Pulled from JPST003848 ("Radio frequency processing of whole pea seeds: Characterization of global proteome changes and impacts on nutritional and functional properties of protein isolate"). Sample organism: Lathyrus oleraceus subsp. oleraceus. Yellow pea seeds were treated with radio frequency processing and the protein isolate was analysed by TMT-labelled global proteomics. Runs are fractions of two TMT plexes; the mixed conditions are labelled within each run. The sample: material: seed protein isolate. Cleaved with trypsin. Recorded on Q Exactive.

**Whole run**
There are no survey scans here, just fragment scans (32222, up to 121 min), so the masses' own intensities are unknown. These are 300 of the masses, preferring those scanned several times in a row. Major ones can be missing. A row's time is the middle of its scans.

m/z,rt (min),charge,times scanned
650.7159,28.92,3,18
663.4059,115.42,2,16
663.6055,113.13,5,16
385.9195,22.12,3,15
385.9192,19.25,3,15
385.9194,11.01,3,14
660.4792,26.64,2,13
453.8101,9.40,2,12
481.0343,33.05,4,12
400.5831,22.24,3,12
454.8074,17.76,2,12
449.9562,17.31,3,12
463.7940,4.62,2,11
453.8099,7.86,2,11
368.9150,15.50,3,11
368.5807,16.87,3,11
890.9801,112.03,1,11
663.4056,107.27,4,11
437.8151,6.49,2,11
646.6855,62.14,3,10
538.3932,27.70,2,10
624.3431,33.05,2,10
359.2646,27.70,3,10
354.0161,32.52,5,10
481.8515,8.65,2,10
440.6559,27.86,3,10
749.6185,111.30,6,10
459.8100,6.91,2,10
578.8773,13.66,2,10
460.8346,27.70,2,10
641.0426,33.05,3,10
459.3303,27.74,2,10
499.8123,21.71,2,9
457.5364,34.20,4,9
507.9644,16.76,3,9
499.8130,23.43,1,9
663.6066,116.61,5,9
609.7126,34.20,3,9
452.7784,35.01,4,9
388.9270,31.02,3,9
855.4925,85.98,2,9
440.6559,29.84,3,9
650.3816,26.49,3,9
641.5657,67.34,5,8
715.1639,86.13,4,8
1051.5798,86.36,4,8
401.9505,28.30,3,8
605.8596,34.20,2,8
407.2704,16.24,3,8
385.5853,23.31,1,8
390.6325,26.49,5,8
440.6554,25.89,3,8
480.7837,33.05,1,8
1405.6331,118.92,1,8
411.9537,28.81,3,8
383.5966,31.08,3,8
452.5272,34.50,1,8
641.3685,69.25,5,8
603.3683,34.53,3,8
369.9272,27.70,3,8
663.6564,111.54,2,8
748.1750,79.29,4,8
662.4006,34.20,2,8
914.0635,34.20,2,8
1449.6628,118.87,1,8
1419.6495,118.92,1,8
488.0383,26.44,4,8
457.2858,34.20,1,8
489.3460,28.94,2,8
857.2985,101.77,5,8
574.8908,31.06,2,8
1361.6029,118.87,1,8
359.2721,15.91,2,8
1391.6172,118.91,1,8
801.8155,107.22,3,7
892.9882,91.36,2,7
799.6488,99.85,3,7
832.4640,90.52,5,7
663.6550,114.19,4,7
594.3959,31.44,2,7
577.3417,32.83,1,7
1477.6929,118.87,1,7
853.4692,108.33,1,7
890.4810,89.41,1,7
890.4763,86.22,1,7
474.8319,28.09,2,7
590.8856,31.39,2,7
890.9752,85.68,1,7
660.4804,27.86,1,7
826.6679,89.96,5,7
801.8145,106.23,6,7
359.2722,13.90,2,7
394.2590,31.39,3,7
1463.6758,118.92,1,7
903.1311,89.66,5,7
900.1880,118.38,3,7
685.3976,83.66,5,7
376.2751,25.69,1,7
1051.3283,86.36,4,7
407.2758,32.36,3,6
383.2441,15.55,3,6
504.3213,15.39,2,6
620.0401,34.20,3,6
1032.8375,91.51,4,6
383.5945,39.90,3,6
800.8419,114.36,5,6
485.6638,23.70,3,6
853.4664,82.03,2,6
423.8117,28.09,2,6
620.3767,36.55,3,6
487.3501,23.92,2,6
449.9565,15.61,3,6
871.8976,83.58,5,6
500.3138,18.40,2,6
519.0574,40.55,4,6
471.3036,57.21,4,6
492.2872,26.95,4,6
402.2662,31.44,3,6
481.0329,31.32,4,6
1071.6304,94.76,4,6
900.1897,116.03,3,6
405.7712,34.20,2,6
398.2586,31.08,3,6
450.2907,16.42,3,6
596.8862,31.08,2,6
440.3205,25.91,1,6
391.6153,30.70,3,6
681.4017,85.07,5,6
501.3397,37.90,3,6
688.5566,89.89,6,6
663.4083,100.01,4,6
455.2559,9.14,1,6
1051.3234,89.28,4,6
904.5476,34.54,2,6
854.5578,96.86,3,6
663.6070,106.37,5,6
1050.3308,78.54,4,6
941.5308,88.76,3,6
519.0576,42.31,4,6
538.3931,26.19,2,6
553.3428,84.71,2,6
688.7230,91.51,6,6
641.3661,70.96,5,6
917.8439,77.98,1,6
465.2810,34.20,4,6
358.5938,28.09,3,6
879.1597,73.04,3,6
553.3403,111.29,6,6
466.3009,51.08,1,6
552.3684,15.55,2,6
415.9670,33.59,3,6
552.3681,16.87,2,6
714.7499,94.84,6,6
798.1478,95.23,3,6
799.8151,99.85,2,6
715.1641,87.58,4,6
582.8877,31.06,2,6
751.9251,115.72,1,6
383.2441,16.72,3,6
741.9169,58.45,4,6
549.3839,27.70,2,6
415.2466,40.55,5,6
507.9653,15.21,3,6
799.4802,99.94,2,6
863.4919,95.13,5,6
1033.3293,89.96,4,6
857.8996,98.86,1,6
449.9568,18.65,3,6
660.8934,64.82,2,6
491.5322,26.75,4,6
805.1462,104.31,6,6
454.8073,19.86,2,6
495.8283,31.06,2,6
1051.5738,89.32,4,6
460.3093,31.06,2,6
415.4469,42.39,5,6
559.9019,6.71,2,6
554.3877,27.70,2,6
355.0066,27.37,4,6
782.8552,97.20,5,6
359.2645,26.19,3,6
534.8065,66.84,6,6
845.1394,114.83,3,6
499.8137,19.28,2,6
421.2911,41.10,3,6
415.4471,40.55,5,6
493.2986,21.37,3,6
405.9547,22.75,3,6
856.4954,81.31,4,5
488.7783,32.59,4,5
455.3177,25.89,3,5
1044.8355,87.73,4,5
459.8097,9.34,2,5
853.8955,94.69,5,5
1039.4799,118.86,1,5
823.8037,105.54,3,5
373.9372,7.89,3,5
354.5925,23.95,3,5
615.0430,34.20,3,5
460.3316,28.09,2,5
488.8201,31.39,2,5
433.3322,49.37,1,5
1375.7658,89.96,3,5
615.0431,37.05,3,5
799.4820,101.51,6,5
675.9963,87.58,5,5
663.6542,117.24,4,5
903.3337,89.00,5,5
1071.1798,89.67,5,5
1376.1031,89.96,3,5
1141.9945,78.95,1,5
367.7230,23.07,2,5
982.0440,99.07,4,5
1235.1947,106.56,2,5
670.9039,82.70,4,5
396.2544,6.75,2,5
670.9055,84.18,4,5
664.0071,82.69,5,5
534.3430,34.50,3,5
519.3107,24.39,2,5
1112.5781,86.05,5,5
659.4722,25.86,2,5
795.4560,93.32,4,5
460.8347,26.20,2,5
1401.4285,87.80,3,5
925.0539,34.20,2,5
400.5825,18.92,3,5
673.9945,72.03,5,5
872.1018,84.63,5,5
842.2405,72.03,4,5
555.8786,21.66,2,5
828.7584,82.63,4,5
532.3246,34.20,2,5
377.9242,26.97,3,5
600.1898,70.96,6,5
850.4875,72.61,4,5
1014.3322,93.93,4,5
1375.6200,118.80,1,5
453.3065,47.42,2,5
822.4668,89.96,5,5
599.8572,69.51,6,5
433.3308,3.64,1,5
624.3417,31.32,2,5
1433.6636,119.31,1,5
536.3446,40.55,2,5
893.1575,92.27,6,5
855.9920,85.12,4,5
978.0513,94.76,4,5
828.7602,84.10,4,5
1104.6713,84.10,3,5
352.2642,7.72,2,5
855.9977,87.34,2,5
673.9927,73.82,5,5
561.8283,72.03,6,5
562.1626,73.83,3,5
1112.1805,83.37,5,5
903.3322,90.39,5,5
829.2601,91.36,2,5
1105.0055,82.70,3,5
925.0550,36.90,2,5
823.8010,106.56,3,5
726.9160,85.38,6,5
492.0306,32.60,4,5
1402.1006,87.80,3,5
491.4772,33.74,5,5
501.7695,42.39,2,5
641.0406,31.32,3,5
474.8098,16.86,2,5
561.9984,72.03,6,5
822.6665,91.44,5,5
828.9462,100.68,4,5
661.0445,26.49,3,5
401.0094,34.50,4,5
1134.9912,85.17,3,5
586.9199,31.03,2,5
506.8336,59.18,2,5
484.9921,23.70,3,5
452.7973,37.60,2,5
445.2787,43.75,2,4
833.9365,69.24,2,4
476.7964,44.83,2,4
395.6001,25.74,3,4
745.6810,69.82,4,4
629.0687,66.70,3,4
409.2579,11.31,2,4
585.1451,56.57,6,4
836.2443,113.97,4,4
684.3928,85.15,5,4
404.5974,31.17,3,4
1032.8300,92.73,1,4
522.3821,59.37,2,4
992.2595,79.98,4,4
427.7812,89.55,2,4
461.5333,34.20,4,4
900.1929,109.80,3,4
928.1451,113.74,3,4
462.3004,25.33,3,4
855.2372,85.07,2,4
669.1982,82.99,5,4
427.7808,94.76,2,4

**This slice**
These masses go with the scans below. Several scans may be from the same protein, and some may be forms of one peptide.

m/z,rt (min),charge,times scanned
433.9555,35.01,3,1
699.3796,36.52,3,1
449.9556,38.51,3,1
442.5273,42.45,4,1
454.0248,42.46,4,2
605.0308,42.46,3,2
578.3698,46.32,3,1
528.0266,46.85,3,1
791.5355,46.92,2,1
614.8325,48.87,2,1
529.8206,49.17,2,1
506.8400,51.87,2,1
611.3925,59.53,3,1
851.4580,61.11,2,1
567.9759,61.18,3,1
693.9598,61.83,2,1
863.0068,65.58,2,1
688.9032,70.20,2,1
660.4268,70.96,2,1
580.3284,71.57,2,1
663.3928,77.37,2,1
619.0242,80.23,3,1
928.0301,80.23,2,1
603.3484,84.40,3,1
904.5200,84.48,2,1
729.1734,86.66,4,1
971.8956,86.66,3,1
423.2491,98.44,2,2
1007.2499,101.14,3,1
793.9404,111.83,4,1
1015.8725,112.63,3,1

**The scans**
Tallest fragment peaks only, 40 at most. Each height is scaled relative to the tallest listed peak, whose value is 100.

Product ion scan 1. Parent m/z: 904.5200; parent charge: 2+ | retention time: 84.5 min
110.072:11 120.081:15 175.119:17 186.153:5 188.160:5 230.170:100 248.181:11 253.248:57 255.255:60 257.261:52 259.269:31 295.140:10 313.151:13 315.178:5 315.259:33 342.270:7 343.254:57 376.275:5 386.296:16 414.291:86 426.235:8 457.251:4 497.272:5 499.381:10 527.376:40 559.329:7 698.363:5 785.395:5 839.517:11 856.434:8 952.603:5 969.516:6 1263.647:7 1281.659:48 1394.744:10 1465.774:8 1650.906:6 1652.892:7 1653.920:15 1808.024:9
Annotation: [(230.17, "cleaved tag"), (414.29, "b2+"), (343.25, "b1+"), (1281.66, "y12+"), (527.38, "b3+"), (315.26, "a1+"), (175.12, "y1+"), (386.30, "a2+"), (120.08, "immonium F"), (313.15, "PSQ internal"), (839.52, "b6+"), (295.14, "PSQ-H2O internal"), (1394.74, "y13+"), (499.38, "a3+"), (1808.02, "p+"), (856.43, "y8+"), (1465.77, "y14+"), (426.24, "LPSQ internal"), (1263.65, "y12-H2O+"), (969.52, "y9+"), (497.27, "PSQLA internal"), (698.36, "y6+"), (952.60, "b7+"), (785.40, "y7+")]
First choice: [TMT6plex]-IALPSQLASAFSFAR
Certainty: secure
Protein: GLC7-interacting protein 2 (KIW84_061702, A0A9D4W6E2)

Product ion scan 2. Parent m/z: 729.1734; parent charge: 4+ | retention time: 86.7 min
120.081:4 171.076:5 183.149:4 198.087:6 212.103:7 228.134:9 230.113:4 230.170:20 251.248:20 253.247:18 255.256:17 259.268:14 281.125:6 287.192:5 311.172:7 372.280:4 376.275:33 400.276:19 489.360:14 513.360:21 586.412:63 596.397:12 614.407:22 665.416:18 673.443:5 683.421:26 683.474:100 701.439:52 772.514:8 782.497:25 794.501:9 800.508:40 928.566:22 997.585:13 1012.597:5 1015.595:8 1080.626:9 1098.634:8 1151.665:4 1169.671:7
Annotation: [(586.41, "y3+"), (701.44, "b5+"), (800.51, "b6+"), (376.28, "y1+"), (782.50, "b6-H2O+"), (614.41, "b4+"), (928.57, "b7+"), (513.36, "b3+"), (230.17, "cleaved tag"), (400.28, "b2+"), (489.36, "y2+"), (997.59, "b8-H2O+"), (596.40, "b4-H2O+"), (228.13, "VQ internal"), (794.50, "y5-NH3+"), (1015.60, "b8+"), (1098.63, "b9-H2O+"), (772.51, "a6+"), (1169.67, "b10-H2O+"), (212.10, "QT-H2O internal"), (1012.60, "y7+"), (673.44, "a5+"), (287.19, "b1+"), (230.11, "QT internal"), (372.28, "a2+")]
First choice: [TMT6plex]-GILTSVQSTASSVVQTISNQPPLK[TMT6plex]
Certainty: secure
Protein: Plastid lipid-associated protein/fibrillin conserved domain-containing protein (KIW84_014837, A0A9D5BNP7)

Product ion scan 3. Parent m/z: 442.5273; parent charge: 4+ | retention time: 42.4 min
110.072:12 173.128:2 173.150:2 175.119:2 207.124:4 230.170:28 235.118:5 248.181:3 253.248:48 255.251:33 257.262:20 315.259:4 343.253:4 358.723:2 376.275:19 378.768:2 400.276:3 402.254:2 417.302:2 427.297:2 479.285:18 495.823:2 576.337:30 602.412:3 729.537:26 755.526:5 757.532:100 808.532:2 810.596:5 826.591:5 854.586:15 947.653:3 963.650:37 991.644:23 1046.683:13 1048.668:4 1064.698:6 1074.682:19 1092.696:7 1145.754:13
Annotation: [(757.53, "b3+"), (963.65, "a5+"), (576.34, "y3+"), (230.17, "cleaved tag"), (729.54, "a3+"), (991.64, "b5+"), (1074.68, "b6-H2O+"), (376.28, "y1+"), (479.29, "y2+"), (854.59, "b4+"), (110.07, "immonium H"), (1092.70, "b6+"), (1064.70, "a6+"), (235.12, "PH internal"), (826.59, "a4+"), (315.26, "a1+"), (207.12, "PH-CO internal"), (343.25, "b1+"), (400.28, "b2+")]
First choice: [+229.1629]-IGK[+229.1629]PHTVPCK[+229.1629]
Certainty: probable
Protein: Small ribosomal subunit protein uS5 (KIW84_061277, A0A9D4W535)

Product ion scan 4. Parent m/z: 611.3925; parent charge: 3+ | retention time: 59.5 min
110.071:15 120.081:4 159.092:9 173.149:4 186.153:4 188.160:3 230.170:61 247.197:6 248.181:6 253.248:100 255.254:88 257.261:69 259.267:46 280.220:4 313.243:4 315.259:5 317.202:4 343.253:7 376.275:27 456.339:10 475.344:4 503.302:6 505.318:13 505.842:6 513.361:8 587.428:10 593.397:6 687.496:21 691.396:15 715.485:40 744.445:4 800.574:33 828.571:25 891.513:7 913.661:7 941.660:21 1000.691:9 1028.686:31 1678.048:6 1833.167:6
Annotation: [(230.17, "cleaved tag"), (715.49, "b2+"), (800.57, "a3+"), (1028.69, "b5+"), (376.28, "y1+"), (828.57, "b3+"), (941.66, "b4+"), (687.50, "a2+"), (691.40, "y3+"), (505.32, "y2+"), (587.43, "b1+"), (159.09, "immonium W"), (1000.69, "a5+"), (891.51, "y5+"), (913.66, "a4+"), (505.84, "b5-H2O++")]
First choice: [TMT6plex]-K[TMT6plex]QILSIWEK[TMT6plex]
Certainty: secure
Protein: fructokinase (KIW84_057973, A0A9D4X4P7)

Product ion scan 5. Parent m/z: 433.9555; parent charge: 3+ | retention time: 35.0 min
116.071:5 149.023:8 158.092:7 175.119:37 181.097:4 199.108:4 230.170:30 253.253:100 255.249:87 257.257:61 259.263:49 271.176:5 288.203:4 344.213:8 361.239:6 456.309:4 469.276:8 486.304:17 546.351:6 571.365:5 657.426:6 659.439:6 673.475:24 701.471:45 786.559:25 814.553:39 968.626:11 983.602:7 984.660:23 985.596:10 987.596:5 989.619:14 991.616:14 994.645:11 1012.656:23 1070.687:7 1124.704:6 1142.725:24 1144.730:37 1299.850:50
Annotation: [(1299.85, "p+"), (701.47, "b2+"), (814.55, "b3+"), (175.12, "y1+"), (230.17, "cleaved tag"), (786.56, "a3+"), (673.48, "a2+"), (984.66, "a5+"), (1012.66, "b5+"), (486.30, "y4+"), (994.65, "b5-H2O+"), (469.28, "y4-NH3+"), (344.21, "b1+"), (158.09, "y1-NH3+"), (271.18, "y2-NH3+"), (456.31, "b4++"), (288.20, "y2+")]
First choice: [TMT6plex]-NK[TMT6plex]LPTIR
Certainty: secure
Protein: V-type proton ATPase subunit E1 (KIW84_025396, A0A9D5B8X4)

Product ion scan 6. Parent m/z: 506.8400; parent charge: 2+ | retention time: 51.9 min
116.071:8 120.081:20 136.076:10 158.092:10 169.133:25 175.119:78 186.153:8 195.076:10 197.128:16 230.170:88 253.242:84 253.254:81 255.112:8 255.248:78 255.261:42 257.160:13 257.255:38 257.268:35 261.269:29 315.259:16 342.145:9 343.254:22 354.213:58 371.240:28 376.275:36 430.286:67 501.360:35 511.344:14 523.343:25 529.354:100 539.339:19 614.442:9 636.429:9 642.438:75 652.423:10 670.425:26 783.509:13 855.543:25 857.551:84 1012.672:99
Annotation: [(529.35, "b3+"), (1012.67, "p+"), (230.17, "cleaved tag"), (175.12, "y1+"), (642.44, "b4+"), (430.29, "b2+"), (354.21, "y3-NH3+"), (501.36, "a3+"), (371.24, "y3+"), (670.43, "y6+"), (343.25, "b1+"), (315.26, "a1+"), (511.34, "b3-H2O+"), (257.16, "y2-NH3+"), (158.09, "y1-NH3+"), (614.44, "a4+")]
First choice: [TMT6plex]-LSVIPVR
Certainty: secure
Protein: Small ribosomal subunit protein uS5 (KIW84_061277, A0A9D4W535)

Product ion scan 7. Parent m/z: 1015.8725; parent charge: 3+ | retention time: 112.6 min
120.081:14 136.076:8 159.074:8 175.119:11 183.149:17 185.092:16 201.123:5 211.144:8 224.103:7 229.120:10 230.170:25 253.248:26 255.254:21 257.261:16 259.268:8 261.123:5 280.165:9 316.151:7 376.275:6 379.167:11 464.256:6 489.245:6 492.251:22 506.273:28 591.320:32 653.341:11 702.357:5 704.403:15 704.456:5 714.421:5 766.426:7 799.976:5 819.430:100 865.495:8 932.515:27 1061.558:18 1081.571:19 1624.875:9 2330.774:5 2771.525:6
Annotation: [(819.43, "b5+"), (591.32, "b3+"), (506.27, "y4+"), (932.52, "b6+"), (230.17, "cleaved tag"), (492.25, "b2+"), (1081.57, "y9+"), (1061.56, "b7+"), (183.15, "PI-CO internal"), (704.40, "b4+"), (120.08, "immonium F"), (653.34, "y5+"), (175.12, "y1+"), (379.17, "b1+"), (229.12, "LD internal"), (1624.88, "y14+"), (865.50, "y7+"), (211.14, "PI internal"), (136.08, "immonium Y"), (766.43, "y6+"), (316.15, "VSE internal"), (464.26, "a2+"), (489.25, "y4-NH3+"), (201.12, "IS internal"), (261.12, "PY internal")]
First choice: [+229.1629]-C[+45.9877]IVLDIEGTTTPISFVSEVLFPYAR
Certainty: probable
Protein: Class II aldolase/adducin N-terminal domain-containing protein (KIW84_056792, A0A9D4X1G3)

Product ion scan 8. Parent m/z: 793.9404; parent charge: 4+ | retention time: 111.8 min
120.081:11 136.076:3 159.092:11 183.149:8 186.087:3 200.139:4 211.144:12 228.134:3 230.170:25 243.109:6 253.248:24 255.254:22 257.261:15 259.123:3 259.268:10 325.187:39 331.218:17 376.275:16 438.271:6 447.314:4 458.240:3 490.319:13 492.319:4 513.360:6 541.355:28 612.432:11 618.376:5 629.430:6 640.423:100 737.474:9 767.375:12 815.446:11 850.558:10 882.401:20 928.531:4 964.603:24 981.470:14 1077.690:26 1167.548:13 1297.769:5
Annotation: [(640.42, "b4+"), (325.19, "PLN internal"), (541.36, "b3+"), (1077.69, "b8+"), (230.17, "cleaved tag"), (964.60, "b7+"), (882.40, "y5+"), (331.22, "b1+"), (376.28, "y1+"), (981.47, "y6+"), (1167.55, "y7+"), (490.32, "y2+"), (767.38, "y4+"), (211.14, "PL internal"), (120.08, "immonium F"), (159.09, "immonium W"), (612.43, "a4+"), (850.56, "b6+"), (737.47, "b5+"), (183.15, "PL-CO internal"), (513.36, "a3+"), (243.11, "QN internal"), (438.27, "PLNL internal"), (618.38, "y3+"), (200.14, "LN-CO internal"), (186.09, "GQ internal"), (228.13, "LN internal")]
First choice: [+229.1629]-TPLVPLNLVVDLGGQFLWVDC[+45.9877]QNK[+229.1629]
Certainty: probable
Protein: GLC7-interacting protein 2 (KIW84_061702, A0A9D4W6E2)

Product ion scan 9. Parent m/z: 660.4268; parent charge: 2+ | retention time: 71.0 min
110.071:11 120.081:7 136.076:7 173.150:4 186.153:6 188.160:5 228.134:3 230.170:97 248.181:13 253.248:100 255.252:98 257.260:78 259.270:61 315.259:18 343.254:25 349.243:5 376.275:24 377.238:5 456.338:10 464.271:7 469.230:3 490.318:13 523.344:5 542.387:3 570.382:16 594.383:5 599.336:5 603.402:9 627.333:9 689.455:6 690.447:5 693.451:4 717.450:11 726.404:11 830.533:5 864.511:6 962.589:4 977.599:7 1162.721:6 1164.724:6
Annotation: [(230.17, "cleaved tag"), (343.25, "b1+"), (376.28, "y1+"), (315.26, "a1+"), (570.38, "b3+"), (490.32, "y2+"), (717.45, "b4+"), (456.34, "b2+"), (603.40, "y3+"), (977.60, "y6+"), (120.08, "immonium F"), (689.46, "a4+"), (864.51, "y5+"), (830.53, "b5+"), (542.39, "a3+")]
First choice: [TMT6plex]-LLNFLNK[TMT6plex]
Certainty: secure
Protein: NAD(P)H-dependent D-xylose reductase (XR) (KIW84_022454, A0A9D4YCJ8)
Another precursor seems to contribute: [TMT6plex]-FSYVAFK[TMT6plex]/2 at m/z 660.39, with b2+ 464.27, y2+ 523.34, y3+ 594.38, b3+ 627.33, y4+ 693.45, b4+ 726.40

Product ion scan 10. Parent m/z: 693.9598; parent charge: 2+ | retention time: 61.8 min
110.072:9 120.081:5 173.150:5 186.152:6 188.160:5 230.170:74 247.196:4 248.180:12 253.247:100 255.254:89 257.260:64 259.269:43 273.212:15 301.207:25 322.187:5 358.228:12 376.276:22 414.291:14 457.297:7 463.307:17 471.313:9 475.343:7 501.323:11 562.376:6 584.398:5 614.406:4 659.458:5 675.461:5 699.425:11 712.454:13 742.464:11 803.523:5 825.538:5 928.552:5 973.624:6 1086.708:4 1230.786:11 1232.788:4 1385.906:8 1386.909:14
Annotation: [(230.17, "cleaved tag"), (301.21, "b1+"), (376.28, "y1+"), (463.31, "y2+"), (273.21, "a1+"), (414.29, "b2+"), (1386.91, "p+"), (471.31, "b3+"), (973.62, "y7+"), (803.52, "y5+"), (584.40, "b4+"), (1086.71, "y8+")]
First choice: [TMT6plex]-ALGIINLSK[TMT6plex]
Certainty: secure
Protein: Reverse transcriptase RNase H-like domain-containing protein (KIW84_051801, A0A9D4WQE5)

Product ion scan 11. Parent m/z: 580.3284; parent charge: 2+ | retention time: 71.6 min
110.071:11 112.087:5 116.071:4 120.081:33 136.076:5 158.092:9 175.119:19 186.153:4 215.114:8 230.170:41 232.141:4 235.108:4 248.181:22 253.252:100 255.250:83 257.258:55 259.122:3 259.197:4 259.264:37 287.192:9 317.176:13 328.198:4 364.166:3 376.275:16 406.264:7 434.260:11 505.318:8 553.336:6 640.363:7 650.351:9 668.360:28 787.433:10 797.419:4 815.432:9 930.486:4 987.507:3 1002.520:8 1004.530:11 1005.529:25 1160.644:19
Annotation: [(230.17, "cleaved tag"), (120.08, "immonium F"), (668.36, "b4+"), (175.12, "y1+"), (434.26, "b2+"), (787.43, "a5+"), (158.09, "y1-NH3+"), (650.35, "b4-H2O+"), (287.19, "b1+"), (815.43, "b5+"), (215.11, "y2-NH3+"), (406.26, "a2+"), (640.36, "a4+"), (553.34, "a3+"), (112.09, "immonium R-NH3"), (328.20, "y3-NH3+"), (232.14, "y2+"), (797.42, "b5-H2O+"), (259.20, "a1+")]
First choice: [TMT6plex]-GFFSFLGR
Certainty: secure
Protein: HR-like lesion-inducer (KIW84_063726, A0A9D5A837)

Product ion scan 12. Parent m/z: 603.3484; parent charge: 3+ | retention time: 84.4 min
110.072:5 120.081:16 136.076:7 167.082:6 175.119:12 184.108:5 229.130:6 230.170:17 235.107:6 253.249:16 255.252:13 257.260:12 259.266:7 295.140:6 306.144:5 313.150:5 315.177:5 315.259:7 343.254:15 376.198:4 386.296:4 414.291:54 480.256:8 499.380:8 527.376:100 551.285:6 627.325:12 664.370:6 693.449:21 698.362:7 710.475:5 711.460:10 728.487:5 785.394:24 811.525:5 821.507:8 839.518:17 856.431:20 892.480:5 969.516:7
The same neutral mass as scan 1, in a different charge state and at about the same time. Recurring here: that scan's b2+, b3+, b6+, y1+, y6+, y7+, y8+ and y9+.
Annotation: [(527.38, "b3+"), (414.29, "b2+"), (785.39, "y7+"), (693.45, "b5-H2O+"), (856.43, "y8+"), (839.52, "b6+"), (230.17, "cleaved tag"), (120.08, "immonium F"), (343.25, "b1+"), (175.12, "y1+"), (627.33, "y5+"), (711.46, "b5+"), (499.38, "a3+"), (821.51, "b6-H2O+"), (480.26, "y4+"), (698.36, "y6+"), (969.52, "y9+"), (315.26, "a1+"), (295.14, "PSQ-H2O internal"), (235.11, "FS internal"), (229.13, "y2-NH3+"), (811.53, "a6+"), (306.14, "SAF internal"), (313.15, "PSQ internal"), (376.20, "y3-NH3+"), (386.30, "a2+")]
First choice: [TMT6plex]-IALPSQLASAFSFAR
Certainty: secure
Protein: GLC7-interacting protein 2 (KIW84_061702, A0A9D4W6E2)

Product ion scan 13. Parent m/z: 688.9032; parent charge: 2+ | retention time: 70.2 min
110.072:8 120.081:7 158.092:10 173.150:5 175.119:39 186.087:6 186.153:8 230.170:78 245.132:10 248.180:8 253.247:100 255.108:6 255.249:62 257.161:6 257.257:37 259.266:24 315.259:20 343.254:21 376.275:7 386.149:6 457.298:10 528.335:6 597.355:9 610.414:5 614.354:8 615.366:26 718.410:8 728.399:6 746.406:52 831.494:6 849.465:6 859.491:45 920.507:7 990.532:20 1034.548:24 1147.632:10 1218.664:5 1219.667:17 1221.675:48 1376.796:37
Annotation: [(230.17, "cleaved tag"), (746.41, "b5+"), (859.49, "b6+"), (175.12, "y1+"), (1376.80, "p+"), (615.37, "b4+"), (1034.55, "y9+"), (343.25, "b1+"), (990.53, "b7+"), (315.26, "a1+"), (158.09, "y1-NH3+"), (457.30, "b2+"), (597.36, "b4-H2O+"), (718.41, "a5+"), (920.51, "y8+"), (257.16, "y2-NH3+"), (528.34, "b3+"), (728.40, "b5-H2O+"), (849.47, "y7+"), (831.49, "a6+")]
First choice: [TMT6plex]-INASMLMLVR
Certainty: secure
Protein: NAD-dependent epimerase/dehydratase domain-containing protein (KIW84_063590, A0A9D4W9Y0)

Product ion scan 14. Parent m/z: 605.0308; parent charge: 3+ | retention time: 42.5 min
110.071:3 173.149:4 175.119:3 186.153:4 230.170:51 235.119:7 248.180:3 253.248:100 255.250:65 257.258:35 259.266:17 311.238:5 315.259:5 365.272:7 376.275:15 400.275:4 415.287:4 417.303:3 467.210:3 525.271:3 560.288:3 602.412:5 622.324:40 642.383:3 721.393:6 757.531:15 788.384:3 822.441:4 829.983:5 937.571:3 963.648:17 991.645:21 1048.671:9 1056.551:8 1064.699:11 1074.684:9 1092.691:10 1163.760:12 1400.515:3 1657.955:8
Compared with scan 3, the neutral mass is about 45.99 Da heavier. Shared peaks include that scan's b2+, b3+, b5+, b6+ and y1+. Shifted by that mass: scan 3's y2+ to 525.27, y3+ to 622.32.
Annotation: [(230.17, "cleaved tag"), (622.32, "y3+"), (991.65, "b5+"), (963.65, "a5+"), (376.28, "y1+"), (757.53, "b3+"), (1064.70, "a6+"), (1092.69, "b6+"), (1074.68, "b6-H2O+"), (1056.55, "y7+"), (721.39, "y4+"), (315.26, "a1+"), (400.28, "b2+"), (822.44, "y5+"), (525.27, "y2+"), (110.07, "immonium H")]
First choice: [+229.1629]-IGK[+229.1629]PHTVPC[+45.9877]K[+229.1629]
Certainty: probable
Protein: Small ribosomal subunit protein uS5 (KIW84_061277, A0A9D4W535)

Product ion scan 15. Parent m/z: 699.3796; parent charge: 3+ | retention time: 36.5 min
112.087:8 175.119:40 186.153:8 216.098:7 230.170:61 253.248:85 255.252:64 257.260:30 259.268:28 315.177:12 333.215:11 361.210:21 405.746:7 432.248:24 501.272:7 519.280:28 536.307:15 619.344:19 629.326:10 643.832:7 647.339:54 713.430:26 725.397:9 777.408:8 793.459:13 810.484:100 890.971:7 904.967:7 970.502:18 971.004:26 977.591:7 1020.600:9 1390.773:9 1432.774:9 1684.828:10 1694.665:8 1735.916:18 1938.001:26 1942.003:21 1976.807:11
Annotation: [(810.48, "y7+"), (230.17, "cleaved tag"), (647.34, "b4+"), (175.12, "y1+"), (519.28, "b3+"), (713.43, "y6+"), (432.25, "b2+"), (361.21, "b1+"), (619.34, "a4+"), (1735.92, "y16+"), (793.46, "y7-NH3+"), (333.22, "a1+"), (629.33, "b4-H2O+"), (725.40, "y13++"), (1432.77, "y13-NH3+"), (1020.60, "y9-NH3+"), (112.09, "immonium R-NH3"), (904.97, "b15++"), (643.83, "b10++"), (501.27, "b3-H2O+"), (216.10, "SQ internal"), (405.75, "y7++")]
First choice: [TMT6plex]-MASQPSNNARPPTVQIR
Certainty: secure
Protein: GTP-binding protein yptm2 (KIW84_042313, A0A9D4XCN5)

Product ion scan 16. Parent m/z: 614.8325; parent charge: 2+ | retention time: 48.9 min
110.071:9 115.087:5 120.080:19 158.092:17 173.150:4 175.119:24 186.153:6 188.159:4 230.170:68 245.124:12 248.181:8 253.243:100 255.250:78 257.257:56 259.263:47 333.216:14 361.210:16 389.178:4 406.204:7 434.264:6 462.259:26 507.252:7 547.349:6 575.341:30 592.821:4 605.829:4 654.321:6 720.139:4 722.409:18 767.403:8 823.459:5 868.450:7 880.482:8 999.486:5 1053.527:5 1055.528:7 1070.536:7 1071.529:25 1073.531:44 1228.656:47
Annotation: [(230.17, "cleaved tag"), (1228.66, "p+"), (575.34, "b3+"), (462.26, "b2+"), (175.12, "y1+"), (120.08, "immonium F"), (722.41, "b4+"), (158.09, "y1-NH3+"), (361.21, "b1+"), (333.22, "a1+"), (245.12, "y2-NH3+"), (880.48, "b6+"), (767.40, "y7+"), (406.20, "y4+"), (868.45, "y8+"), (507.25, "y5+"), (654.32, "y6+"), (434.26, "a2+"), (547.35, "a3+"), (823.46, "b5+"), (389.18, "y4-NH3+"), (605.83, "p-H2O++")]
First choice: [TMT6plex]-MTLFTGSSR
Certainty: secure
Protein: Aldehyde dehydrogenase domain-containing protein (KIW84_041706, A0A9D5ASE6)

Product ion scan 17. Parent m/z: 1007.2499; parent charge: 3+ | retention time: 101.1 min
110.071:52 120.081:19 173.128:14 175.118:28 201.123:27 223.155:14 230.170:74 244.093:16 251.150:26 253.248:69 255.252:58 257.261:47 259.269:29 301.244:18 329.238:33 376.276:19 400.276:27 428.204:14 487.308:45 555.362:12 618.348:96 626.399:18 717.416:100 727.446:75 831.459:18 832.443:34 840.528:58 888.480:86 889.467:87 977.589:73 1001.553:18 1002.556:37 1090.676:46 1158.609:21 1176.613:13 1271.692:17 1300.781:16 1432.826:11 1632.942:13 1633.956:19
Annotation: [(717.42, "b5+"), (618.35, "b4+"), (888.48, "b7+"), (727.45, "y7+"), (230.17, "cleaved tag"), (977.59, "y9+"), (840.53, "y8+"), (110.07, "immonium H"), (1090.68, "y10+"), (487.31, "b3+"), (329.24, "b1+"), (175.12, "y1+"), (201.12, "LS internal"), (400.28, "b2+"), (251.15, "LH internal"), (1158.61, "b10-NH3+"), (1633.96, "y15+ isotope"), (301.24, "a1+"), (831.46, "b6+"), (626.40, "y6+"), (1271.69, "b11-NH3+"), (244.09, "DQ internal"), (1300.78, "y12-NH3+"), (173.13, "LS-CO internal"), (223.16, "LH-CO internal"), (1632.94, "y15+"), (555.36, "y5+"), (1432.83, "y13+")]
First choice: [TMT6plex]-VASMVNGLSSLVSLDQVLHLTAGPILR
Certainty: secure
Protein: Stress-response A/B barrel domain-containing protein (KIW84_040625, A0A9D4X7K7)

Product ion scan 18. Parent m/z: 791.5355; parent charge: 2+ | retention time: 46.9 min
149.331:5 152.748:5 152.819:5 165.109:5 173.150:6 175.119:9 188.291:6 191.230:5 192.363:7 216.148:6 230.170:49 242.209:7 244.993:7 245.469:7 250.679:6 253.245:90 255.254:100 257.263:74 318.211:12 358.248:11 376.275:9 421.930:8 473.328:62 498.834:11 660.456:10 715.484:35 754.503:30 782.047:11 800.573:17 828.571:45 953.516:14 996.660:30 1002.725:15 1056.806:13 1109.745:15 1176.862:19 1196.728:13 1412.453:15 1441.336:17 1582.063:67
Annotation: [(1582.06, "p+"), (473.33, "y2+"), (230.17, "cleaved tag"), (828.57, "b4+"), (715.48, "b3+"), (996.66, "b6+"), (754.50, "y5+"), (800.57, "a4+"), (1109.75, "b7+"), (498.83, "b6++"), (376.28, "y1+")]
First choice: [TMT6plex]-K[TMT6plex]GAIPALPK[TMT6plex]
Certainty: secure
Protein: fructokinase (KIW84_057973, A0A9D4X4P7)

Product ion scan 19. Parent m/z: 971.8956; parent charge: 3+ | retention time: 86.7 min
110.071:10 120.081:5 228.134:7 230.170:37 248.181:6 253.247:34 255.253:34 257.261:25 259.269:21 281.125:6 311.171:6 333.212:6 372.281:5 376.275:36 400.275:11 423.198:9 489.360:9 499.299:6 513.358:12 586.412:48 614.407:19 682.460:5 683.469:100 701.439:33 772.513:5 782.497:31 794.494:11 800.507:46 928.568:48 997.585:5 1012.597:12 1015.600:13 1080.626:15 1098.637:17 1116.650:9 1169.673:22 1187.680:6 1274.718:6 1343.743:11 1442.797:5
The same neutral mass as scan 2, in a different charge state and at about the same time. The peaks in common include scan 2's b5+, b6+, b7+, b8+, y1+, y2+, y3+ and y7+.
Annotation: [(683.47, "y4+"), (586.41, "y3+"), (928.57, "b7+"), (800.51, "b6+"), (230.17, "cleaved tag"), (376.28, "y1+"), (701.44, "b5+"), (782.50, "b6-H2O+"), (1169.67, "b10-H2O+"), (614.41, "b4+"), (1098.64, "b9-H2O+"), (1015.60, "b8+"), (513.36, "b3+"), (1012.60, "y7+"), (400.28, "b2+"), (1343.74, "b12-H2O+"), (794.49, "y5-NH3+"), (1116.65, "b9+"), (489.36, "y2+"), (228.13, "VQ internal"), (1187.68, "b10+"), (1274.72, "b11+"), (1442.80, "b13-H2O+"), (372.28, "a2+"), (772.51, "a6+"), (997.59, "b8-H2O+")]
First choice: [TMT6plex]-GILTSVQSTASSVVQTISNQPPLK[TMT6plex]
Certainty: secure
Protein: Plastid lipid-associated protein/fibrillin conserved domain-containing protein (KIW84_014837, A0A9D5BNP7)

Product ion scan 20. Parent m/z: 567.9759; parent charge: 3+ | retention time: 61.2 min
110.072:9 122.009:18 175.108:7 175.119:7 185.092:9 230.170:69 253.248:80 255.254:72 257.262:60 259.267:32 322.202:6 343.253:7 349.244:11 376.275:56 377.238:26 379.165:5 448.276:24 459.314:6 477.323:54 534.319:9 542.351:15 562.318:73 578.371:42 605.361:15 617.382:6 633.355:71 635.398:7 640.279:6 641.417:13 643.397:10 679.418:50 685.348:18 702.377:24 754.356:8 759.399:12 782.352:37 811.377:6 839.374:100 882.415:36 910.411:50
Annotation: [(839.37, "b6+"), (562.32, "b3+"), (633.36, "b4+"), (230.17, "cleaved tag"), (376.28, "y1+"), (477.32, "y2+"), (679.42, "y4+"), (910.41, "b7+"), (578.37, "y3+"), (782.35, "b5+"), (882.42, "a7+"), (377.24, "b1+"), (448.28, "b2+"), (605.36, "a4+"), (349.24, "a1+"), (534.32, "a3+"), (754.36, "a5+"), (459.31, "y2-H2O+"), (811.38, "a6+")]
First choice: [+229.1629]-FANAC[+45.9877]GAITTTK[+229.1629]
Certainty: probable
Protein: fructokinase (KIW84_057973, A0A9D4X4P7)

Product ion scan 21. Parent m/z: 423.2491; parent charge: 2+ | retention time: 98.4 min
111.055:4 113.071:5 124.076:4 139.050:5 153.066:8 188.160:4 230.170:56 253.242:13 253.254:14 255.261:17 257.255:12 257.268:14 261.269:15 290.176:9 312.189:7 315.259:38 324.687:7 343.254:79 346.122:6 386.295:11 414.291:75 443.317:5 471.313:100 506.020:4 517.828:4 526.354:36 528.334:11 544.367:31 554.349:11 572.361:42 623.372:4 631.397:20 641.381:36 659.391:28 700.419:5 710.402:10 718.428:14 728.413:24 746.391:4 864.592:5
Annotation: none
First choice: not identified

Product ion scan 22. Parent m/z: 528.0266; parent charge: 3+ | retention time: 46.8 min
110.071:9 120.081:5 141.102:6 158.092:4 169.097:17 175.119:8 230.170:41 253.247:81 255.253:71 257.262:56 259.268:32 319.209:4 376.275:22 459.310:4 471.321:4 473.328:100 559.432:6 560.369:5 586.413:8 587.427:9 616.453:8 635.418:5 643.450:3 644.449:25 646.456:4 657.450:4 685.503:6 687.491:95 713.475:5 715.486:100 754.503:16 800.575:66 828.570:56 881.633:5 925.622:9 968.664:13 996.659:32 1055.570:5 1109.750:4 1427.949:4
Same neutral mass as scan 18, at another charge and at about the same time. Recurring here: scan 18's b3+, b4+, b6+, b7+, y1+, y2+ and y5+.
Annotation: [(473.33, "y2+"), (715.49, "b3+"), (687.49, "a3+"), (800.58, "a4+"), (828.57, "b4+"), (230.17, "cleaved tag"), (996.66, "b6+"), (644.45, "b2+"), (376.28, "y1+"), (169.10, "PA internal"), (754.50, "y5+"), (968.66, "a6+"), (587.43, "b1+"), (925.62, "b5+"), (616.45, "a2+"), (586.41, "y3+"), (559.43, "a1+"), (141.10, "PA-CO internal"), (657.45, "y4+"), (1109.75, "b7+")]
First choice: [TMT6plex]-K[TMT6plex]GAIPALPK[TMT6plex]
Certainty: secure
Protein: fructokinase (KIW84_057973, A0A9D4X4P7)

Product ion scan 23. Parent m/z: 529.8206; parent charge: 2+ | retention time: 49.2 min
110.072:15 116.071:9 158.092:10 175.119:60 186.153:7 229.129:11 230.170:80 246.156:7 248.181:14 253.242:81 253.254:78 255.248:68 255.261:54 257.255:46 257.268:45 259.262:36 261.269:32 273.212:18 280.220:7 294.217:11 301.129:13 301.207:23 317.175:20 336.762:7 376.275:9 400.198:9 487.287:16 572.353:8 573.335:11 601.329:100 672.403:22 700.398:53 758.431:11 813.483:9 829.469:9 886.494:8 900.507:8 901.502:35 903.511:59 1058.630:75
Annotation: [(601.33, "b3+"), (230.17, "cleaved tag"), (1058.63, "p+"), (175.12, "y1+"), (700.40, "b4+"), (301.21, "b1+"), (672.40, "a4+"), (273.21, "a1+"), (487.29, "b2+"), (229.13, "y2-NH3+"), (758.43, "y6+"), (573.34, "a3+"), (158.09, "y1-NH3+"), (400.20, "WNV internal"), (813.48, "b5+"), (572.35, "y5+"), (246.16, "y2+")]
First choice: [TMT6plex]-AWNVLAR
Certainty: secure
Protein: Uncharacterized protein (KIW84_011535, A0A9D5GV44)

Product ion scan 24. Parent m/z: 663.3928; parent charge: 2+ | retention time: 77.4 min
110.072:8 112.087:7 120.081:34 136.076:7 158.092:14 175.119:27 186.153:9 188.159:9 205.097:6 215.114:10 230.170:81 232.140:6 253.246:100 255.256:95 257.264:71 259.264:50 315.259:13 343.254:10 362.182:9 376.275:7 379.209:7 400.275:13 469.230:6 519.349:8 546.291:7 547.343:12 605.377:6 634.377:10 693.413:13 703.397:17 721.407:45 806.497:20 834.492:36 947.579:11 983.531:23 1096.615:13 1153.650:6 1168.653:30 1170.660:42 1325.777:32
Annotation: [(230.17, "cleaved tag"), (721.41, "b5+"), (834.49, "b6+"), (120.08, "immonium F"), (1325.78, "p+"), (175.12, "y1+"), (983.53, "y9+"), (806.50, "a6+"), (703.40, "b5-H2O+"), (158.09, "y1-NH3+"), (693.41, "a5+"), (315.26, "a1+"), (400.28, "b2+"), (547.34, "b3+"), (947.58, "b7+"), (343.25, "b1+"), (215.11, "y2-NH3+"), (634.38, "b4+"), (362.18, "y3-NH3+"), (519.35, "a3+"), (379.21, "y3+"), (112.09, "immonium R-NH3"), (232.14, "y2+"), (605.38, "y5+")]
First choice: [TMT6plex]-LGFSSLLFGR
Certainty: secure
Protein: GLC7-interacting protein 2 (KIW84_061702, A0A9D4W6E2)

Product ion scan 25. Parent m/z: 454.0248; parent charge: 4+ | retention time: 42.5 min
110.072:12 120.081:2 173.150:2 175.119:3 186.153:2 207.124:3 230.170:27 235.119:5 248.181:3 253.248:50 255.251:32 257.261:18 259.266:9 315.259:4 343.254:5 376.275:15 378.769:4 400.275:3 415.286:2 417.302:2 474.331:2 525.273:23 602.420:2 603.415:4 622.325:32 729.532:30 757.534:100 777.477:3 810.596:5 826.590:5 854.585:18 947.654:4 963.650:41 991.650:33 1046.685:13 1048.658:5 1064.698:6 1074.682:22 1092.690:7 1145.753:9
Same neutral mass as scan 14, in a different charge state and at about the same time. Shared peaks include scan 14's b2+, b3+, b5+, b6+, y1+, y2+ and y3+.
Annotation: [(757.53, "b3+"), (963.65, "a5+"), (991.65, "b5+"), (622.33, "y3+"), (729.53, "a3+"), (230.17, "cleaved tag"), (525.27, "y2+"), (1074.68, "b6-H2O+"), (854.59, "b4+"), (376.28, "y1+"), (110.07, "immonium H"), (1092.69, "b6+"), (1064.70, "a6+"), (826.59, "a4+"), (343.25, "b1+"), (235.12, "PH internal"), (315.26, "a1+"), (400.28, "b2+"), (207.12, "PH-CO internal"), (415.29, "GK[+229.1629] internal")]
First choice: [+229.1629]-IGK[+229.1629]PHTVPC[+45.9877]K[+229.1629]
Certainty: probable
Protein: Small ribosomal subunit protein uS5 (KIW84_061277, A0A9D4W535)

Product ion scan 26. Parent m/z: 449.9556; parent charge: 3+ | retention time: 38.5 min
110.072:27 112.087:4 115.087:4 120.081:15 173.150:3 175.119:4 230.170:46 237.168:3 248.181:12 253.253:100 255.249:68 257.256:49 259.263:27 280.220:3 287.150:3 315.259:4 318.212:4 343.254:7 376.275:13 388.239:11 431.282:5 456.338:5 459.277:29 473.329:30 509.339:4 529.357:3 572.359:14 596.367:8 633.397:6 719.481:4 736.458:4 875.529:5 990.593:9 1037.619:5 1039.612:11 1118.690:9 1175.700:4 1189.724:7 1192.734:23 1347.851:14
Annotation: [(230.17, "cleaved tag"), (473.33, "y2+"), (459.28, "b3+"), (120.08, "immonium F"), (1347.85, "p+"), (572.36, "b4+"), (376.28, "y1+"), (388.24, "b2+"), (875.53, "b6+"), (431.28, "a3+"), (112.09, "immonium R-NH3"), (237.17, "y2++")]
First choice: [TMT6plex]-SAALFRPK[TMT6plex]
Certainty: favoured
Protein: Serine hydroxymethyltransferase (KIW84_022037, A0A9D4YA55), if the peptide is right

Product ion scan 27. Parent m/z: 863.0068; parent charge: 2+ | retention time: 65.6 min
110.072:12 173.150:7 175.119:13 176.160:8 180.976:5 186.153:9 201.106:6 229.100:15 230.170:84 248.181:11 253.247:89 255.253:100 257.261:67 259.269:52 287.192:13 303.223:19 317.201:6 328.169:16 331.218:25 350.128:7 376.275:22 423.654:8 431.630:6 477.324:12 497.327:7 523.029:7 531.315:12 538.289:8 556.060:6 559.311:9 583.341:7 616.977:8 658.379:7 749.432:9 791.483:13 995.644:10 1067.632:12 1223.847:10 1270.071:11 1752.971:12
Annotation: [(230.17, "cleaved tag"), (331.22, "b1+"), (376.28, "y1+"), (303.22, "a1+"), (791.48, "y5+"), (477.32, "y2+"), (1067.63, "y7+"), (531.32, "a3+"), (559.31, "b3+"), (658.38, "b4+")]
First choice: [TMT6plex]-TPMVYLNSITK[TMT6plex]
Certainty: secure
Protein: Cysteine synthase (KIW84_073094, A0A9D4VMZ2)

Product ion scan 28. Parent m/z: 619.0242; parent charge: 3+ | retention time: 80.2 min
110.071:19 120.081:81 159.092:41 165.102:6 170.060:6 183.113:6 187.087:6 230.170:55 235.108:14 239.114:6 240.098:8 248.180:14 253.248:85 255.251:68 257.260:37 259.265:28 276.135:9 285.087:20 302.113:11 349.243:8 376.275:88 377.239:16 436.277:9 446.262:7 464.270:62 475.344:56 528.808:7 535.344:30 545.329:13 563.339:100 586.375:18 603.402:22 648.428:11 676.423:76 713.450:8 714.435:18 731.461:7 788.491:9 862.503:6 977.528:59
Annotation: [(563.34, "b3+"), (376.28, "y1+"), (120.08, "immonium F"), (676.42, "b4+"), (464.27, "b2+"), (977.53, "b6+"), (475.34, "y2+"), (230.17, "cleaved tag"), (159.09, "immonium W"), (535.34, "a3+"), (603.40, "y3+"), (586.38, "y3-NH3+"), (714.44, "y4-NH3+"), (377.24, "b1+"), (545.33, "b3-H2O+"), (648.43, "a4+"), (302.11, "WD internal"), (436.28, "a2+"), (276.14, "FQ internal"), (713.45, "y4-H2O+"), (349.24, "a1+"), (446.26, "b2-H2O+"), (731.46, "y4+"), (862.50, "b5+")]
First choice: [TMT6plex]-FSVIWDFQQVK[TMT6plex]
Certainty: secure
Protein: Protein cypro4 (KIW84_073193, A0A9D4VMZ6)

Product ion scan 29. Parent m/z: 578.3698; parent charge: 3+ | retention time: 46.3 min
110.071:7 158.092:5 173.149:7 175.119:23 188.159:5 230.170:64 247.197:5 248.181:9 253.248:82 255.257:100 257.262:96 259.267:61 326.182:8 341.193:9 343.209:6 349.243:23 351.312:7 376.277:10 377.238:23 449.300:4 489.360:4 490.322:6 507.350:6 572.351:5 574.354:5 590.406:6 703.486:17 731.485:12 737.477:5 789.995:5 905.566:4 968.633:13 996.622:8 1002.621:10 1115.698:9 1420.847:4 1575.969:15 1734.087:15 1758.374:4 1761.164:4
Annotation: [(230.17, "cleaved tag"), (703.49, "a3+"), (968.63, "a6+"), (731.49, "b3+"), (1002.62, "y7+"), (376.28, "y1+"), (996.62, "b6+"), (590.41, "y3+"), (572.35, "b7++"), (737.48, "y4+"), (489.36, "y2+"), (905.57, "y6+")]
First choice: [TMT6plex]-GSK[TMT6plex]PPAFTLK[TMT6plex]
Certainty: probable
Protein: Peroxiredoxin Q, chloroplastic (KIW84_040684, A0A9D5AKE0)

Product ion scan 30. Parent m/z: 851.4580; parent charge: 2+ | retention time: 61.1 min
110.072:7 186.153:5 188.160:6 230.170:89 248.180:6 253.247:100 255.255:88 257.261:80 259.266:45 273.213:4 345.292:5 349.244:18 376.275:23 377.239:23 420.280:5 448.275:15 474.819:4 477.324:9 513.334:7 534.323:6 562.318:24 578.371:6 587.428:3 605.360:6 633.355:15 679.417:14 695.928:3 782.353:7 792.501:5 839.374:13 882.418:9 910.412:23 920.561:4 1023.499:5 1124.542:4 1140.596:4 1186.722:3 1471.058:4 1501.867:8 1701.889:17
The same neutral mass as scan 20, at another charge and at about the same time. The peaks in common include scan 20's b4+, b5+, b6+, b7+, y1+, y2+, y3+ and y4+.
Annotation: [(230.17, "cleaved tag"), (562.32, "b3+"), (910.41, "b7+"), (377.24, "b1+"), (376.28, "y1+"), (349.24, "a1+"), (633.36, "b4+"), (448.28, "b2+"), (679.42, "y4+"), (839.37, "b6+"), (882.42, "a7+"), (477.32, "y2+"), (782.35, "b5+"), (605.36, "a4+"), (578.37, "y3+"), (534.32, "a3+"), (792.50, "y5+"), (420.28, "a2+"), (1023.50, "b8+"), (1124.54, "b9+"), (1140.60, "y9+"), (920.56, "y7+")]
First choice: [+229.1629]-FANAC[+45.9877]GAITTTK[+229.1629]
Certainty: probable
Protein: fructokinase (KIW84_057973, A0A9D4X4P7)

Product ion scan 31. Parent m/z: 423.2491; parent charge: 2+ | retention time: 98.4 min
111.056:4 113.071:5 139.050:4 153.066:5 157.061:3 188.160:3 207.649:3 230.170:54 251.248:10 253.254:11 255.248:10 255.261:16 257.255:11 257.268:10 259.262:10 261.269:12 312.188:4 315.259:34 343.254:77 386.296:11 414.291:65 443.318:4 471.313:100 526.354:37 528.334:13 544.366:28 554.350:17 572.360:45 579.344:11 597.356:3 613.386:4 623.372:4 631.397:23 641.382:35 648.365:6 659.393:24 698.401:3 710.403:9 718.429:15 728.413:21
Annotation: none
First choice: unassigned

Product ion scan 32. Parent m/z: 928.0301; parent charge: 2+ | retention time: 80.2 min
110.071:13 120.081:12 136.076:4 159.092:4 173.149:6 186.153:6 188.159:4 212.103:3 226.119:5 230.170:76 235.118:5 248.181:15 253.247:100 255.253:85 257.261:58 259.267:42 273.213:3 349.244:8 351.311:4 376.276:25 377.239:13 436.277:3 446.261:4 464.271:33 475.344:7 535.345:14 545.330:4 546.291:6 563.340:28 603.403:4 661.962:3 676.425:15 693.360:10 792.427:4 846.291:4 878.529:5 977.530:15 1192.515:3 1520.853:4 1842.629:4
Same neutral mass as scan 28, at another charge and at about the same time. Recurring here: that scan's b1+, b2+, b3+, b4+, b6+, y1+, y2+ and y3+.
Annotation: [(230.17, "cleaved tag"), (464.27, "b2+"), (563.34, "b3+"), (376.28, "y1+"), (977.53, "b6+"), (676.43, "b4+"), (535.35, "a3+"), (377.24, "b1+"), (120.08, "immonium F"), (349.24, "a1+"), (475.34, "y2+"), (878.53, "y5+"), (545.33, "b3-H2O+"), (446.26, "b2-H2O+"), (603.40, "y3+"), (159.09, "immonium W"), (436.28, "a2+")]
First choice: [TMT6plex]-FSVIWDFQQVK[TMT6plex]
Certainty: secure
Protein: Protein cypro4 (KIW84_073193, A0A9D4VMZ6)

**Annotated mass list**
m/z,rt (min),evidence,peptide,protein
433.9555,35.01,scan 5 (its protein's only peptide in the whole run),[TMT6plex]-NK[TMT6plex]LPTIR,V-type proton ATPase subunit E1 (A0A9D5B8X4) (rests on one peptide)
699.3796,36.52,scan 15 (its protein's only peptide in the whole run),[TMT6plex]-MASQPSNNARPPTVQIR,GTP-binding protein yptm2 (A0A9D4XCN5) (rests on one peptide)
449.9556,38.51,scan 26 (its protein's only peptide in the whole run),[TMT6plex]-SAALFRPK[TMT6plex] (uncertain),"Serine hydroxymethyltransferase (A0A9D4YA55), if the peptide is right (rests on one peptide)"
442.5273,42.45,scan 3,[+229.1629]-IGK[+229.1629]PHTVPCK[+229.1629],Small ribosomal subunit protein uS5 (A0A9D4W535)
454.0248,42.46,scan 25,[+229.1629]-IGK[+229.1629]PHTVPC[+45.9877]K[+229.1629],Small ribosomal subunit protein uS5 (A0A9D4W535)
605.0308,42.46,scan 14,[+229.1629]-IGK[+229.1629]PHTVPC[+45.9877]K[+229.1629],Small ribosomal subunit protein uS5 (A0A9D4W535)
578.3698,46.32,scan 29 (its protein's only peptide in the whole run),[TMT6plex]-GSK[TMT6plex]PPAFTLK[TMT6plex],"Peroxiredoxin Q, chloroplastic (A0A9D5AKE0) (rests on one peptide)"
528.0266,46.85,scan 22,[TMT6plex]-K[TMT6plex]GAIPALPK[TMT6plex],fructokinase (A0A9D4X4P7)
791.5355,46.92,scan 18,[TMT6plex]-K[TMT6plex]GAIPALPK[TMT6plex],fructokinase (A0A9D4X4P7)
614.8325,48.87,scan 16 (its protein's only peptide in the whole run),[TMT6plex]-MTLFTGSSR,Aldehyde dehydrogenase domain-containing protein (A0A9D5ASE6) (rests on one peptide)
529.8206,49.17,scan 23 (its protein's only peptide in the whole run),[TMT6plex]-AWNVLAR,Uncharacterized protein (A0A9D5GV44) (rests on one peptide)
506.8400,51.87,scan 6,[TMT6plex]-LSVIPVR,Small ribosomal subunit protein uS5 (A0A9D4W535)
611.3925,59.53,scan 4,[TMT6plex]-K[TMT6plex]QILSIWEK[TMT6plex],fructokinase (A0A9D4X4P7)
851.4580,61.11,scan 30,[+229.1629]-FANAC[+45.9877]GAITTTK[+229.1629],fructokinase (A0A9D4X4P7)
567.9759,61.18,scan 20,[+229.1629]-FANAC[+45.9877]GAITTTK[+229.1629],fructokinase (A0A9D4X4P7)
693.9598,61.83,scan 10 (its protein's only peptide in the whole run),[TMT6plex]-ALGIINLSK[TMT6plex],Reverse transcriptase RNase H-like domain-containing protein (A0A9D4WQE5) (rests on one peptide)
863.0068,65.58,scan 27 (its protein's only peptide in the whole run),[TMT6plex]-TPMVYLNSITK[TMT6plex],Cysteine synthase (A0A9D4VMZ2) (rests on one peptide)
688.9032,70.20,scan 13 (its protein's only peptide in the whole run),[TMT6plex]-INASMLMLVR,NAD-dependent epimerase/dehydratase domain-containing protein (A0A9D4W9Y0) (rests on one peptide)
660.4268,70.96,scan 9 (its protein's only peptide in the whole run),[TMT6plex]-LLNFLNK[TMT6plex],NAD(P)H-dependent D-xylose reductase (XR) (A0A9D4YCJ8) (rests on one peptide)
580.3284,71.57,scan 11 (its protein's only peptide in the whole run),[TMT6plex]-GFFSFLGR,HR-like lesion-inducer (A0A9D5A837) (rests on one peptide)
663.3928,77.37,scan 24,[TMT6plex]-LGFSSLLFGR,GLC7-interacting protein 2 (A0A9D4W6E2)
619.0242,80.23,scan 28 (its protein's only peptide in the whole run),[TMT6plex]-FSVIWDFQQVK[TMT6plex],Protein cypro4 (A0A9D4VMZ6) (rests on one peptide)
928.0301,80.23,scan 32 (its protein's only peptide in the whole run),[TMT6plex]-FSVIWDFQQVK[TMT6plex],Protein cypro4 (A0A9D4VMZ6) (rests on one peptide)
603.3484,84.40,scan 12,[TMT6plex]-IALPSQLASAFSFAR,GLC7-interacting protein 2 (A0A9D4W6E2)
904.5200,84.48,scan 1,[TMT6plex]-IALPSQLASAFSFAR,GLC7-interacting protein 2 (A0A9D4W6E2)
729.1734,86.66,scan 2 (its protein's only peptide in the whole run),[TMT6plex]-GILTSVQSTASSVVQTISNQPPLK[TMT6plex],Plastid lipid-associated protein/fibrillin conserved domain-containing protein (A0A9D5BNP7) (rests on one peptide)
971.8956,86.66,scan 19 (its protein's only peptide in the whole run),[TMT6plex]-GILTSVQSTASSVVQTISNQPPLK[TMT6plex],Plastid lipid-associated protein/fibrillin conserved domain-containing protein (A0A9D5BNP7) (rests on one peptide)
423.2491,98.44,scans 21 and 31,unknown,-
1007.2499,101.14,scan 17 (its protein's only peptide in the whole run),[TMT6plex]-VASMVNGLSSLVSLDQVLHLTAGPILR,Stress-response A/B barrel domain-containing protein (A0A9D4X7K7) (rests on one peptide)
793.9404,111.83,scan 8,[+229.1629]-TPLVPLNLVVDLGGQFLWVDC[+45.9877]QNK[+229.1629],GLC7-interacting protein 2 (A0A9D4W6E2)
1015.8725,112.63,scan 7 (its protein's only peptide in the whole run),[+229.1629]-C[+45.9877]IVLDIEGTTTPISFVSEVLFPYAR,Class II aldolase/adducin N-terminal domain-containing protein (A0A9D4X1G3) (rests on one peptide)

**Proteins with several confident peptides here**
- Scans 1, 8, 12 and 24: 3 peptides of GLC7-interacting protein 2 (KIW84_061702, A0A9D4W6E2). These scans cover residues 54-77, 186-200 and 414-423 of its 436 residues.
- Scans 3, 6, 14 and 25: 2 peptides of Small ribosomal subunit protein uS5 (KIW84_061277, A0A9D4W535). These scans cover residues 147-153 and 161-170 of its 277 residues.
- Scans 4, 18, 20, 22 and 30: 3 peptides of fructokinase (KIW84_057973, A0A9D4X4P7). These scans cover residues 191-199 and 299-319 of its 329 residues.